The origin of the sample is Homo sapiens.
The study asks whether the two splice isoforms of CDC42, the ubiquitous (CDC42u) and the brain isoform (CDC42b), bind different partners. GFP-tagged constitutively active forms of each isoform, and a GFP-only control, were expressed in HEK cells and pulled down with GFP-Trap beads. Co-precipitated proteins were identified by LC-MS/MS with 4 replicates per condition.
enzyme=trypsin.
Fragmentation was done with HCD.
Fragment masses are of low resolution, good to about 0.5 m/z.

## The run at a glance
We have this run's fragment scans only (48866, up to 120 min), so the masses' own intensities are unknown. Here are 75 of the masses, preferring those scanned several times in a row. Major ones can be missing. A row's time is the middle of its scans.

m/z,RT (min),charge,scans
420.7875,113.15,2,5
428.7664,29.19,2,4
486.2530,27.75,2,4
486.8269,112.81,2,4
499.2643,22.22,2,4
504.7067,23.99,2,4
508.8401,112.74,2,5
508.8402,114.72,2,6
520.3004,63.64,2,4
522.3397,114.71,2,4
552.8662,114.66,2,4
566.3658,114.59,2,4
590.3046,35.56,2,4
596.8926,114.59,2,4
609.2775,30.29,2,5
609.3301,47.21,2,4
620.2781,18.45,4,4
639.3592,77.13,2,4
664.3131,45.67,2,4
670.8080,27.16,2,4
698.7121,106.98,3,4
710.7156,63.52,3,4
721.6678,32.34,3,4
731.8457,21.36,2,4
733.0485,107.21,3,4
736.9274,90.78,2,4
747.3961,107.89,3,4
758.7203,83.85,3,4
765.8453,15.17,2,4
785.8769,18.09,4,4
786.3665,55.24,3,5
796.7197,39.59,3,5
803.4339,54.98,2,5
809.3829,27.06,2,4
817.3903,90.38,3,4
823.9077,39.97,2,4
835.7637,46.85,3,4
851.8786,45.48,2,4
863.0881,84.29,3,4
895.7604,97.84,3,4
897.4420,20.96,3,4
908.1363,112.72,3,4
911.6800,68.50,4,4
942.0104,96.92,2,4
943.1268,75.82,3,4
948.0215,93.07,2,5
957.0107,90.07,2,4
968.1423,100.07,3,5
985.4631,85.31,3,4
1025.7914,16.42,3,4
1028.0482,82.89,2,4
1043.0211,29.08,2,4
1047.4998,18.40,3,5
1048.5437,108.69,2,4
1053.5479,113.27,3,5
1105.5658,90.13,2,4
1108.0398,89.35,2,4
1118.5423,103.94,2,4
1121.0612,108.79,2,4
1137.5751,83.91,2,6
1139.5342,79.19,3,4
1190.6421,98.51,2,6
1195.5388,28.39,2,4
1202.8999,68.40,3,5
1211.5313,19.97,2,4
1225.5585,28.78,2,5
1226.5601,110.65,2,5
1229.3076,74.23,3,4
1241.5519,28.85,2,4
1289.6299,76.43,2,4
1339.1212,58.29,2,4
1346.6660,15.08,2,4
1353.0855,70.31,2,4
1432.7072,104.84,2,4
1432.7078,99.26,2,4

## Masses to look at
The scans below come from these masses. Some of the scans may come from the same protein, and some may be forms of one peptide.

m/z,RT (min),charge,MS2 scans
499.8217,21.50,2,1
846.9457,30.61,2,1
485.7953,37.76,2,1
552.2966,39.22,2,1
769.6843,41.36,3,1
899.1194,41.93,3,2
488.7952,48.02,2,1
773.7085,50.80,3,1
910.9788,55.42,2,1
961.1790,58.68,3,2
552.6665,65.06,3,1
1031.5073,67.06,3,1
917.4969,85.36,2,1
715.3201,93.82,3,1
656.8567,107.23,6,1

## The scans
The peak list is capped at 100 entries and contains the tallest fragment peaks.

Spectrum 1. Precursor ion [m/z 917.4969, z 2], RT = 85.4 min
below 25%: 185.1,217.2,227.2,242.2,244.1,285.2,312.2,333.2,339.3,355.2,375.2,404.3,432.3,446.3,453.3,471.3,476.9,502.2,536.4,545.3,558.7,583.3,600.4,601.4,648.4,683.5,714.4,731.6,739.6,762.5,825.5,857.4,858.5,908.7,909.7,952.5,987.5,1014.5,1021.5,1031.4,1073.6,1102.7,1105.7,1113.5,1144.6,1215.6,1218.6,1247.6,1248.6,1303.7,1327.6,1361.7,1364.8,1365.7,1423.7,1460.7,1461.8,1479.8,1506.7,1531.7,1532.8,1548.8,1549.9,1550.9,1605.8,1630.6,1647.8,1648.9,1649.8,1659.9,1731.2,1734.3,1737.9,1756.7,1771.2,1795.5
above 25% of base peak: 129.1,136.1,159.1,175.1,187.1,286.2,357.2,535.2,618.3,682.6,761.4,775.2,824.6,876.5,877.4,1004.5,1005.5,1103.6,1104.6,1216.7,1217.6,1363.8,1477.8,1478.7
Best hit: SVVANFIVKDLLMNDR
Est. probability: 0.99
Not ruled out: none
Protein: Sister chromatid cohesion protein PDS5 homolog A (PDS5A, Q29RF7)
Fragment assignments: 159.1 a2 | 175.1 y1 | 187.1 b2 | 286.2 b3 | 339.3 b4-18 | 357.2 b4 | 404.3 y3 | 453.3 b5-18 | 471.3 b5 | 535.2 y4 | 600.4 b6-18 | 601.4 b6-17 | 618.3 b6 | 648.4 y5 | 682.6 y11^2 | 714.4 b7-17 | 731.6 b7 | 739.6 y12^2 | 761.4 y6 | 762.5 y6 isotope | 775.2 y13^2 | 824.6 y14^2 | 876.5 y7 | 877.4 y7 isotope | 908.7 prec-18^2 | 1004.5 y8 | 1005.5 y8 isotope | 1073.6 b10 | 1103.6 y9 | 1104.6 y9 isotope | 1216.7 y10 | 1217.6 y10 isotope | 1363.8 y11 | 1364.8 y11 isotope | 1460.7 y12-17 | 1461.8 y12-17 isotope | 1477.8 y12 | 1478.7 y12 isotope | 1531.7 y13-17 | 1548.8 y13 | 1549.9 y13 isotope | 1647.8 y14 | 1648.9 y14 isotope | 1659.9 b15

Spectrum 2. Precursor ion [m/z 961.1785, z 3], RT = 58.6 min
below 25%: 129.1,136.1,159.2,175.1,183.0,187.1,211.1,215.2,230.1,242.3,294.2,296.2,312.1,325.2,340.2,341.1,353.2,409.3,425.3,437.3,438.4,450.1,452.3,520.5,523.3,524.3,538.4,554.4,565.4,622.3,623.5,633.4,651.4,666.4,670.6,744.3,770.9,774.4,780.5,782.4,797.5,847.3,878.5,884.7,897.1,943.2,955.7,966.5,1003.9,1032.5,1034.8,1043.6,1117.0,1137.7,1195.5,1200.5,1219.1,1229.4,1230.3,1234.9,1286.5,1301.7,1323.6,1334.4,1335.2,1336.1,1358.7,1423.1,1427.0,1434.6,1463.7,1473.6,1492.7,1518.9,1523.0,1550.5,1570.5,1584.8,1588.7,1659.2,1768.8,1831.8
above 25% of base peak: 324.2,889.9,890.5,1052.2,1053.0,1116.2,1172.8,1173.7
Best hit: LTPLILKPFGNSISRYN(deam)GEPEHIER
Est. probability: 0.55
Not ruled out: LTPLILKPFGN(deam)SISRYNGEPEHIER - 0.30
Localization is not certain.
Protein: Delta(14)-sterol reductase LBR (LBR, Q14739)
Fragment assignments, taking the likeliest candidate: 136.1 immonium Y | 175.1 y1 | 187.1 a2 | 215.2 b2 | 294.2 b3-18 | 312.1 b3 | 425.3 b4 | 520.5 b5-18 | 538.4 b5 | 554.4 y4 | 651.4 b6 | 666.4 y5-17 | 780.5 y6 | 782.4 y20^3 | 889.9 y23^3 | 966.5 y8 | 1052.2 y18^2 | 1116.2 y19^2 | 1172.8 y20^2 | 1229.4 y21^2 | 1334.4 y23^2

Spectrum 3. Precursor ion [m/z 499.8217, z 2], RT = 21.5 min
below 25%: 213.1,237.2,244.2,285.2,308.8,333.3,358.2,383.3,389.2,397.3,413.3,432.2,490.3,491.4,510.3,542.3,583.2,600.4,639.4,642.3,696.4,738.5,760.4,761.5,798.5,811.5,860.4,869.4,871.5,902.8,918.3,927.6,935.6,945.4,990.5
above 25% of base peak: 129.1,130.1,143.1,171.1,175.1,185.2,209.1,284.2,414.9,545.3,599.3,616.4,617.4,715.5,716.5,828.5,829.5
Best hit: AVLVALKER
Est. probability: 0.99
Not ruled out: none
Protein: Valine--tRNA ligase (VARS1, P26640)
Fragment assignments: 143.1 a2 | 171.1 b2 | 175.1 y1 | 284.2 b3 | 308.8 y5^2 | 358.2 y6^2 | 383.3 b4 | 414.9 y7^2 | 432.2 y3 | 545.3 y4 | 616.4 y5 | 617.4 y5 isotope | 715.5 y6 | 716.5 y6 isotope | 811.5 y7-17 | 828.5 y7 | 829.5 y7 isotope | 927.6 y8

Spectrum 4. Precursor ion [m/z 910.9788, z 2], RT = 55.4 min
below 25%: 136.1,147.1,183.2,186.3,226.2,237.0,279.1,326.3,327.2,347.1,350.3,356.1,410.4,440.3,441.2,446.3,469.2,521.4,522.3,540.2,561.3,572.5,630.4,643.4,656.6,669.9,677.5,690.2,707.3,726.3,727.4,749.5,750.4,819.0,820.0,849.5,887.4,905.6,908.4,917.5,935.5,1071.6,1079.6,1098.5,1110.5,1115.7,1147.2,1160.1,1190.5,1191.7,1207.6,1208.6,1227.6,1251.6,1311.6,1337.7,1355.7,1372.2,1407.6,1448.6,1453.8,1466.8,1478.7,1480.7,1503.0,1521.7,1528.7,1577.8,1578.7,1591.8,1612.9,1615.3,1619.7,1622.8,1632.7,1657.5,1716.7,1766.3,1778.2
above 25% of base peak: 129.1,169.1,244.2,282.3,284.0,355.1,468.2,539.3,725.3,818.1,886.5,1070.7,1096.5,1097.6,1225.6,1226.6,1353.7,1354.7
Best hit: ADPAIKEPLPVEDVCPK
Est. probability: 0.90
Not ruled out: none
Protein: A-kinase anchor protein 1, mitochondrial (AKAP1, Q92667)
Fragment assignments: 129.1 y1-18 | 147.1 y1 | 169.1 b2-18 | 244.2 y2 | 284.0 b3 | 327.2 a4 | 347.1 y3 | 355.1 b4 | 356.1 b4 isotope | 440.3 a5 | 446.3 y4 | 468.2 b5 | 469.2 b5 isotope | 561.3 y5 | 677.5 y12^2 | 690.2 y6 | 707.3 b7-18 | 725.3 b7 | 726.3 b7 isotope | 818.1 y15^2 | 886.5 y8 | 887.4 y8 isotope | 917.5 b9-18 | 935.5 b9 | 1079.6 y10-17 | 1096.5 y10 | 1097.6 y10 isotope | 1207.6 y11-18 | 1225.6 y11 | 1226.6 y11 isotope | 1353.7 y12 | 1354.7 y12 isotope | 1448.6 y13-18 | 1466.8 y13 | 1577.8 b15 | 1578.7 b15 isotope

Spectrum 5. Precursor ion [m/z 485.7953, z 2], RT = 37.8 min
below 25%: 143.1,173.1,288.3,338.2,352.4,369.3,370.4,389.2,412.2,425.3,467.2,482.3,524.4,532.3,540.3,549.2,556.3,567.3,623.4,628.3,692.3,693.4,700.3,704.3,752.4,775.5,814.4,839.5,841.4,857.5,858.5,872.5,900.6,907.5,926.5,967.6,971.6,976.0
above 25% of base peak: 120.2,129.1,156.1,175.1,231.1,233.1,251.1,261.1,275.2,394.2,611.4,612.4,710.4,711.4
Best hit: LFVSVHLR
Est. probability: 0.99
Not ruled out: none
Protein: Exportin-6 (XPO6, Q96QU8)
Fragment assignments: 120.2 immonium F | 175.1 y1 | 233.1 a2 | 261.1 b2 | 288.3 y2 | 425.3 y3 | 524.4 y4 | 611.4 y5 | 612.4 y5 isotope | 710.4 y6 | 711.4 y6 isotope | 839.5 y7-18 | 857.5 y7 | 858.5 y7 isotope

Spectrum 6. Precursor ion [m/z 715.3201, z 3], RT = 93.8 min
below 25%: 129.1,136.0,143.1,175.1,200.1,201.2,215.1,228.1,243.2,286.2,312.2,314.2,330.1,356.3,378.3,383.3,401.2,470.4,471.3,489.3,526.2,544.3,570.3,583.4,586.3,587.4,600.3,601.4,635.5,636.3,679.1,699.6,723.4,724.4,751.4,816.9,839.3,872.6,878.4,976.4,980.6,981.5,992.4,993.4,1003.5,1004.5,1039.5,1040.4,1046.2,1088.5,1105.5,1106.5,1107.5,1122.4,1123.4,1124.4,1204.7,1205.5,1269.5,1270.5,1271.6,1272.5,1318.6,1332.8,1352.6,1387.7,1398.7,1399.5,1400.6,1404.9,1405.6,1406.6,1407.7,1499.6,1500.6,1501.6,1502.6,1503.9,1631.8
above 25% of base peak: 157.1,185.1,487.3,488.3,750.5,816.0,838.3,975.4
Best hit: ALESLMTEFFHDCTTNER
Est. probability: 0.90
Not ruled out: none
Protein: Exportin-6 (XPO6, Q96QU8)
Fragment assignments: 157.1 a2 or y1-18 | 175.1 y1 | 185.1 b2 | 286.2 a3 or y2-18 | 314.2 b3 | 401.2 b4 | 544.3 y13^3 | 635.5 y10^2 | 723.4 y6 | 724.4 y6 isotope | 750.5 y12^2 | 816.0 y13^2 | 838.3 y7 | 839.3 y7 isotope | 872.6 y14^2 | 975.4 y8 | 976.4 y8 isotope | 980.6 y16^2 | 1122.4 y9 | 1123.4 y9 isotope | 1269.5 y10 | 1398.7 y11 | 1399.5 y11 isotope | 1499.6 y12 | 1500.6 y12 isotope

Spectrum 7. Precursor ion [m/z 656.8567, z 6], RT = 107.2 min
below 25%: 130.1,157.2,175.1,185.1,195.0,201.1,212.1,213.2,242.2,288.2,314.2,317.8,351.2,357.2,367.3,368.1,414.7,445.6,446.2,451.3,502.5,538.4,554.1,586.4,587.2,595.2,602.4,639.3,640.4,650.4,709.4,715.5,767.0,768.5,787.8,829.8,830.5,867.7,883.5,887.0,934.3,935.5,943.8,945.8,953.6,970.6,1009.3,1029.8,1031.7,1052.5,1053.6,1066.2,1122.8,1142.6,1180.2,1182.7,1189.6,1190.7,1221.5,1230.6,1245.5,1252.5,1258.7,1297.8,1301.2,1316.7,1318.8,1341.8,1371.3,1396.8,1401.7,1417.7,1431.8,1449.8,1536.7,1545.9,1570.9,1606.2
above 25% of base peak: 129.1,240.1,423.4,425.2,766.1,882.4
Best hit: QQQEGLSHLISIIKDDLEDIKLVEHGLNETIHIR at M+2
Est. probability: 0.98
Not ruled out: none
Protein: Nucleoporin p54 (NUP54, Q7Z3B4)
Fragment assignments: 129.1 b2^2 | 157.2 y1-18 | 175.1 y1 | 213.2 y3^2 | 240.1 b2-17 | 288.2 y2 | 357.2 a3 | 368.1 b3-17 | 425.2 y3 | 538.4 y4 | 595.2 y10^2 | 639.3 y5 | 709.4 y12^2 | 766.1 y13^2 | 768.5 y6 | 829.8 y21^3 or y14^2 | 867.7 y22^3 | 882.4 y7 | 883.5 y7 isotope | 934.3 y24^3 | 1052.5 y9 | 1053.6 y9 isotope | 1122.8 y19^2 | 1180.2 y20^2 | 1189.6 y10 | 1190.7 y10 isotope | 1221.5 b11 | 1316.7 b12-18 | 1318.8 y11 | 1417.7 y12

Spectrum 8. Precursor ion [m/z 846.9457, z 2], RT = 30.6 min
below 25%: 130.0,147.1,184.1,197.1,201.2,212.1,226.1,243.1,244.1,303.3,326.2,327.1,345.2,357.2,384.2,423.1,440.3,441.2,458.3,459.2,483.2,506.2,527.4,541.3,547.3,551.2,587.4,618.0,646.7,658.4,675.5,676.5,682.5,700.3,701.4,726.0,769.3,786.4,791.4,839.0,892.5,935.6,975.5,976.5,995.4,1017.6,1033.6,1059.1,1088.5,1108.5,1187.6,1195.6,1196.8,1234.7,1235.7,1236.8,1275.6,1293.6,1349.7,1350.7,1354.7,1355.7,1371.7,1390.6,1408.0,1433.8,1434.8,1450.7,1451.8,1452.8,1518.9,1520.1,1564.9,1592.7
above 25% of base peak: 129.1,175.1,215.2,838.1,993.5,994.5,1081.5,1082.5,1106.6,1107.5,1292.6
Best hit: EITDKITTDEMIKR
Est. probability: 0.99
Not ruled out: none
Protein: Sister chromatid cohesion protein PDS5 homolog A (PDS5A, Q29RF7)
Fragment assignments: 175.1 y1 | 215.2 a2 | 226.1 b2-17 | 243.1 b2 | 303.3 y2 | 326.2 b3-18 | 459.2 b4 | 547.3 y4 | 587.4 b5 | 618.0 y10^2 | 658.4 y5-18 | 675.5 y11^2 | 676.5 y5 | 682.5 b6-18 | 700.3 b6 | 701.4 b6 isotope | 726.0 y12^2 | 791.4 y6 | 838.1 prec-18^2 | 892.5 y7 | 975.5 y8-18 | 976.5 y8-17 | 993.5 y8 | 994.5 y8 isotope | 1017.6 b9 | 1088.5 y9-18 | 1106.6 y9 | 1107.5 y9 isotope | 1234.7 y10 | 1235.7 y10 isotope | 1349.7 y11 | 1350.7 y11 isotope | 1390.6 b12 | 1433.8 y12-17 | 1450.7 y12 | 1451.8 y12 isotope

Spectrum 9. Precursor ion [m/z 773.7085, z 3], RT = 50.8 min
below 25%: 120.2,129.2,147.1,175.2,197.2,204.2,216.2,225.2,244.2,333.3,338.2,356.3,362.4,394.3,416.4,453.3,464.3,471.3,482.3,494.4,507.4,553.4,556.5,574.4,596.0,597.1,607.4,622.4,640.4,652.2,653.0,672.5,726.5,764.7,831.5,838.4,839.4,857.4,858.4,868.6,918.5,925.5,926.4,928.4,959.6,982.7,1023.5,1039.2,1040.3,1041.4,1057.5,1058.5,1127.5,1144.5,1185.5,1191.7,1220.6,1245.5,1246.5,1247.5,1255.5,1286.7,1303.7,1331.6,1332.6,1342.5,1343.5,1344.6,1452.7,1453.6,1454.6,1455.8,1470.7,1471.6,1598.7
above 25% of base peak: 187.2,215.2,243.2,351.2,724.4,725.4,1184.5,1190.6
Best hit: ELLDLHKQPTSEANCSAMFGK
Est. probability: 0.90
Not ruled out: none
Protein: Sister chromatid cohesion protein PDS5 homolog A (PDS5A, Q29RF7)
Fragment assignments: 120.2 immonium F | 129.2 y1-18 | 147.1 y1 | 187.2 y2-17 | 204.2 y2 | 215.2 a2 | 225.2 b2-18 | 243.2 b2 | 333.3 y3-18 | 338.2 b3-18 | 351.2 y3 | 356.3 b3 | 453.3 b4-18 | 464.3 y4-18 | 471.3 b4 | 482.3 y4 | 553.4 y5 | 640.4 y6 | 831.5 b7-18 or b15-18^2 | 839.4 y8-18 | 857.4 y8 | 858.4 y8 isotope | 868.6 y16^2 | 928.4 y9 | 959.6 b8-18 | 982.7 y18^2 | 1039.2 y19^2 | 1057.5 y10 | 1127.5 y11-17 | 1144.5 y11 | 1245.5 y12 | 1246.5 y12 isotope | 1342.5 y13 | 1343.5 y13 isotope | 1453.6 y14-17 | 1454.6 y14-17 isotope | 1470.7 y14 | 1471.6 y14 isotope | 1598.7 y15

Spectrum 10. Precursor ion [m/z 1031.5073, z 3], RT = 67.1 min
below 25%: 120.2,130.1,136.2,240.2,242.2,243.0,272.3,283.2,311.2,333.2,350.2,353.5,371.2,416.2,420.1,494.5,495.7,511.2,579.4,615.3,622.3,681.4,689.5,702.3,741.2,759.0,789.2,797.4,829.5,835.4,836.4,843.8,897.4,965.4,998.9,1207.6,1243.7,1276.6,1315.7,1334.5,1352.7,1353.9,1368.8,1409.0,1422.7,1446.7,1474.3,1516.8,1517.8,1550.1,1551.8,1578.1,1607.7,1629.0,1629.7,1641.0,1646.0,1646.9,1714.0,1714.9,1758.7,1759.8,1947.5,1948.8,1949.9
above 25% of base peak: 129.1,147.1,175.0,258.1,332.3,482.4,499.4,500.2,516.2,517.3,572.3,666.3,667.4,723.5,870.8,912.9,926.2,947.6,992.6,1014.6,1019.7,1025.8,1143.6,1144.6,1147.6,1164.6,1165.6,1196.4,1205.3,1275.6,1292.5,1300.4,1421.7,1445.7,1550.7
Best hit: EQVHQGGVELQQ(deam)LEAGLQEAGEEDTRLK
Est. probability: 0.30
Not ruled out: EQVHQGGVELQQLEAGLQ(deam)EAGEEDTRLK - 0.25; EQVHQGGVELQ(deam)QLEAGLQEAGEEDTRLK - 0.15
Localization is not certain.
Protein: Kinetochore protein Spc24 (SPC24, Q8NBT2), if the peptide is right
Fragment assignments, taking the likeliest candidate: 129.1 y1-18 | 147.1 y1 | 242.2 y2-18 | 258.1 b2 | 416.2 y3 | 517.3 y4 | 615.3 y5-17 | 622.3 b5 | 723.5 y13^2 | 759.0 y14^2 | 789.2 b14^2 | 835.4 b8 | 912.9 y25^3 | 947.6 y8 | 1025.8 prec-18^3 | 1147.6 y10 | 1205.3 b11 | 1207.6 y22^2 | 1275.6 y11 | 1276.6 y11 isotope | 1300.4 y24^2 | 1334.5 b12 | 1368.8 y25^2 | 1445.7 y13 | 1446.7 y13 isotope | 1516.8 y14 | 1517.8 y14 isotope | 1629.7 b15-18 | 1758.7 y16

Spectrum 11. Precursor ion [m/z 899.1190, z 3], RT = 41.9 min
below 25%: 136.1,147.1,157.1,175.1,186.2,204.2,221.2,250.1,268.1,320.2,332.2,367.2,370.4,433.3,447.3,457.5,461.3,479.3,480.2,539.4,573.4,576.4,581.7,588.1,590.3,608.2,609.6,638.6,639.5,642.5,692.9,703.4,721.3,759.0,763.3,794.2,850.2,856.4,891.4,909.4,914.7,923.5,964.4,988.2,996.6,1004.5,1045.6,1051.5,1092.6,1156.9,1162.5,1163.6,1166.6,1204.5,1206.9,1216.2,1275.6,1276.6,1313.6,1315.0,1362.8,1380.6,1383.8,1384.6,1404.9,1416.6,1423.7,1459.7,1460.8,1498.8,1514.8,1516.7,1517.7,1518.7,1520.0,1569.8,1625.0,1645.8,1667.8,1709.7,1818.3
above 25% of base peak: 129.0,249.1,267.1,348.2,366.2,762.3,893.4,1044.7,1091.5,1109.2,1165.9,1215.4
Best hit: EHVLELENSKGPSLASLEGEEDKGK
Est. probability: 0.99
Not ruled out: none
Protein: A-kinase anchor protein 1, mitochondrial (AKAP1, Q92667)
Fragment assignments: 129.0 y1-18 | 147.1 y1 | 186.2 y2-18 | 204.2 y2 | 249.1 b2-18 | 267.1 b2 | 332.2 y3 | 348.2 b3-18 | 366.2 b3 | 367.2 b3 isotope | 447.3 y4 | 461.3 b4-18 | 479.3 b4 | 480.2 b4 isotope | 576.4 y5 | 590.3 b5-18 or b10^2 | 608.2 b5 | 638.6 y12^2 | 703.4 b6-18 | 721.3 b6 | 759.0 y15^2 | 762.3 y7 | 763.3 y7 isotope | 856.4 y24^3 | 891.4 y8 | 893.4 prec-18^3 | 923.5 y18^2 | 964.4 b8 | 988.2 y19^2 | 1004.5 y9 | 1044.7 y20^2 | 1051.5 b9 or b20-18^2 | 1091.5 y10 | 1092.6 y10 isotope | 1109.2 y21^2 | 1162.5 y11 | 1163.6 y11 isotope | 1165.9 y22^2 | 1215.4 y23^2 | 1275.6 y12 | 1276.6 y12 isotope | 1362.8 y13 | 1459.7 y14 | 1460.8 y14 isotope | 1498.8 y15-18 | 1516.7 y15 | 1517.7 y15 isotope

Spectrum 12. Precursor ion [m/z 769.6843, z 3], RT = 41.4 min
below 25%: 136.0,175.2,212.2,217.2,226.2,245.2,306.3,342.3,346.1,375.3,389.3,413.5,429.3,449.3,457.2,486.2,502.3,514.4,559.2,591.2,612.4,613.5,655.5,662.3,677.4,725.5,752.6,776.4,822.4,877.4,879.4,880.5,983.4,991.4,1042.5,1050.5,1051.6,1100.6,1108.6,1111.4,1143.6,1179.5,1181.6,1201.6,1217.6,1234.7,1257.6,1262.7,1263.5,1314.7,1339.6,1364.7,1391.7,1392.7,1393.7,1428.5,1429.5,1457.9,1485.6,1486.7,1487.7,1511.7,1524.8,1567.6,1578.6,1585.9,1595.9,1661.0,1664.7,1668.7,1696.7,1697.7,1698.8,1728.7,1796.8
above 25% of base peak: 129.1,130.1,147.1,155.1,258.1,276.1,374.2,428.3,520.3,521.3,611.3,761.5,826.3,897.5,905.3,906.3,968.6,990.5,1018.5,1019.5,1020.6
Best hit: [+42.0106]-MDRPAAAAAAGCEGGGGPNPGPAGGR
Est. probability: 0.90
Not ruled out: none
Protein: Phosphatidylinositol-3-phosphate phosphatase MTMR1 (MTMR1, Q13613)
Fragment assignments: 175.2 y1 | 258.1 y6^2 | 306.3 y7^2 | 428.3 b3-17 | 449.3 b9^2 | 457.2 y5 | 514.4 y6 | 611.3 y7 | 612.4 y7 isotope | 677.4 b15-18^2 | 725.5 y8 | 822.4 y9 | 826.3 b8 | 879.4 y10 | 897.5 b9 or b20^2 | 968.6 b10 | 1050.5 y13 | 1051.6 y13 isotope | 1100.6 a12 | 1111.4 b12-17 | 1179.5 y14 | 1257.6 b13 | 1314.7 b14 | 1339.6 y16 | 1392.7 y17-18 | 1428.5 b16 | 1429.5 b16 isotope | 1485.6 b17 | 1486.7 b17 isotope | 1696.7 b19 | 1697.7 b19 isotope

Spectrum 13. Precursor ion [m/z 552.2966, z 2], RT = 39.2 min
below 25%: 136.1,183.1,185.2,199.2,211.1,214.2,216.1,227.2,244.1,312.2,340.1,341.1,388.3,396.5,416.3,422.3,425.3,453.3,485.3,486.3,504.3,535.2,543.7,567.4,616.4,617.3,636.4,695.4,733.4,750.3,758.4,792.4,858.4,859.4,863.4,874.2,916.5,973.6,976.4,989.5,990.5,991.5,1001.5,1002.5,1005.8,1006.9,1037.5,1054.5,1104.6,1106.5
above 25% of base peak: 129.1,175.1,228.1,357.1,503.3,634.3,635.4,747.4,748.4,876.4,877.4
Best hit: LNELMSQIR
Est. probability: 0.99
Not ruled out: none
Protein: Nucleoporin p54 (NUP54, Q7Z3B4)
Fragment assignments: 175.1 y1 | 211.1 b2-17 | 228.1 b2 | 340.1 b3-17 | 357.1 b3 | 416.3 y3 | 453.3 b4-17 | 485.3 y4-18 | 503.3 y4 | 504.3 y4 isotope | 616.4 y5-18 | 617.3 y5-17 | 634.3 y5 | 635.4 y5 isotope | 747.4 y6 | 748.4 y6 isotope | 858.4 y7-18 | 876.4 y7 | 877.4 y7 isotope | 973.6 y8-17 | 990.5 y8 | 991.5 y8 isotope

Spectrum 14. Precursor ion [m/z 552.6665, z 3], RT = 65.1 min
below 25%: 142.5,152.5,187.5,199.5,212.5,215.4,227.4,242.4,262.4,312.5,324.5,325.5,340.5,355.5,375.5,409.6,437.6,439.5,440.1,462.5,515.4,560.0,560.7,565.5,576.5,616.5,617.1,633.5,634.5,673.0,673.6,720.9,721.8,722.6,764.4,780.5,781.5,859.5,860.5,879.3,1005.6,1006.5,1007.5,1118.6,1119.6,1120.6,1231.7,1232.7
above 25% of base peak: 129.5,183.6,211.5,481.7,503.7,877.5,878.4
Best hit: LTPLILKPFGNSISR
Est. probability: 0.99
Not ruled out: none
Protein: Delta(14)-sterol reductase LBR (LBR, Q14739)
Fragment assignments: 439.5 y8^2 | 462.5 y4 | 481.7 y13^3 | 503.7 y9^2 | 560.0 y10^2 | 576.5 y5 | 616.5 y11^2 | 633.5 y6 or b6-18 | 673.0 y12^2 | 721.8 y13^2 | 780.5 y7 | 781.5 y7 isotope | 860.5 y8-17 | 877.5 y8 | 878.4 y8 isotope | 1005.6 y9 | 1006.5 y9 isotope | 1118.6 y10 | 1119.6 y10 isotope | 1231.7 y11 | 1232.7 y11 isotope

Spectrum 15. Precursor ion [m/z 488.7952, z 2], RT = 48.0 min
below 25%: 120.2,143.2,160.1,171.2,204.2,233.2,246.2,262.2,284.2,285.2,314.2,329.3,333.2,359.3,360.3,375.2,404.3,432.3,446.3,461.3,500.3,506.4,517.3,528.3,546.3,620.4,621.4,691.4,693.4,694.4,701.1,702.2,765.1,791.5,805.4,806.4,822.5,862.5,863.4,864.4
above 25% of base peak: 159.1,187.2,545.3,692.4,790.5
Against scan 1, the neutral mass is about 857.40 Da lighter. Recurring here: that scan's b2. Shifted by that mass: that scan's y9 to 246.2 (y2 here), y10 to 359.3 (y3 here), y11 to 506.4 (y4 here), y12 to 620.4 (y5 here), y13 to 691.4 (y6 here).
Best hit: SVVANFIVK
Est. probability: 0.99
Not ruled out: none
Protein: Sister chromatid cohesion protein PDS5 homolog A (PDS5A, Q29RF7)
Fragment assignments: 120.2 immonium F | 159.1 a2 | 187.2 b2 | 246.2 y2 | 329.3 a4 | 359.3 y3 | 506.4 y4 | 620.4 y5 | 621.4 y5 isotope | 691.4 y6 | 790.5 y7 | 791.5 y7 isotope

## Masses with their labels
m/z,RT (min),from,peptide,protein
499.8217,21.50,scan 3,AVLVALKER,VARS1
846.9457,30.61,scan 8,EITDKITTDEMIKR,PDS5A
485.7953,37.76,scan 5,LFVSVHLR,XPO6
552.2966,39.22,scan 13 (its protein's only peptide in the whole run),LNELMSQIR,NUP54 (rests on one peptide)
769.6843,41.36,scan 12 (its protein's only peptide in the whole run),[+42.0106]-MDRPAAAAAAGCEGGGGPNPGPAGGR,MTMR1 (rests on one peptide)
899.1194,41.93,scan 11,EHVLELENSKGPSLASLEGEEDKGK,AKAP1
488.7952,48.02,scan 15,SVVANFIVK,PDS5A
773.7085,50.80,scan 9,ELLDLHKQPTSEANCSAMFGK,PDS5A
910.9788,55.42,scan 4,ADPAIKEPLPVEDVCPK,AKAP1
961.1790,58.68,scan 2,LTPLILKPFGNSISRYN(deam)GEPEHIER (site uncertain),LBR
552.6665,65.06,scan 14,LTPLILKPFGNSISR,LBR
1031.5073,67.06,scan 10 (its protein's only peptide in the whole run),EQVHQGGVELQQ(deam)LEAGLQEAGEEDTRLK (only a guess),"SPC24, if the peptide is right (rests on one peptide)"
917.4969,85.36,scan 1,SVVANFIVKDLLMNDR,PDS5A
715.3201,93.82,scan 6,ALESLMTEFFHDCTTNER,XPO6
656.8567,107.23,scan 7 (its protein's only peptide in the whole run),QQQEGLSHLISIIKDDLEDIKLVEHGLNETIHIR at M+2,NUP54 (rests on one peptide)

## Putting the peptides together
- Scans 1, 8, 9 and 15: 4 peptides of Sister chromatid cohesion protein PDS5 homolog A (PDS5A, Q29RF7). These scans cover residues 31-44, 518-538 and 797-812 of its 1337 residues.
- Scans 2 and 14: 2 peptides of Delta(14)-sterol reductase LBR (LBR, Q14739). These scans cover residues 117-141 of its 615 residues.
- Scans 4 and 11: 2 peptides of A-kinase anchor protein 1, mitochondrial (AKAP1, Q92667). These scans cover residues 50-66 and 223-247 of its 903 residues.
- Scans 5 and 6: 2 peptides of Exportin-6 (XPO6, Q96QU8). These scans cover residues 10-27 and 377-384 of its 1125 residues.
- Scans 7 and 13: 2 peptides of Nucleoporin p54 (NUP54, Q7Z3B4). These scans cover residues 431-439 and 469-502 of its 507 residues.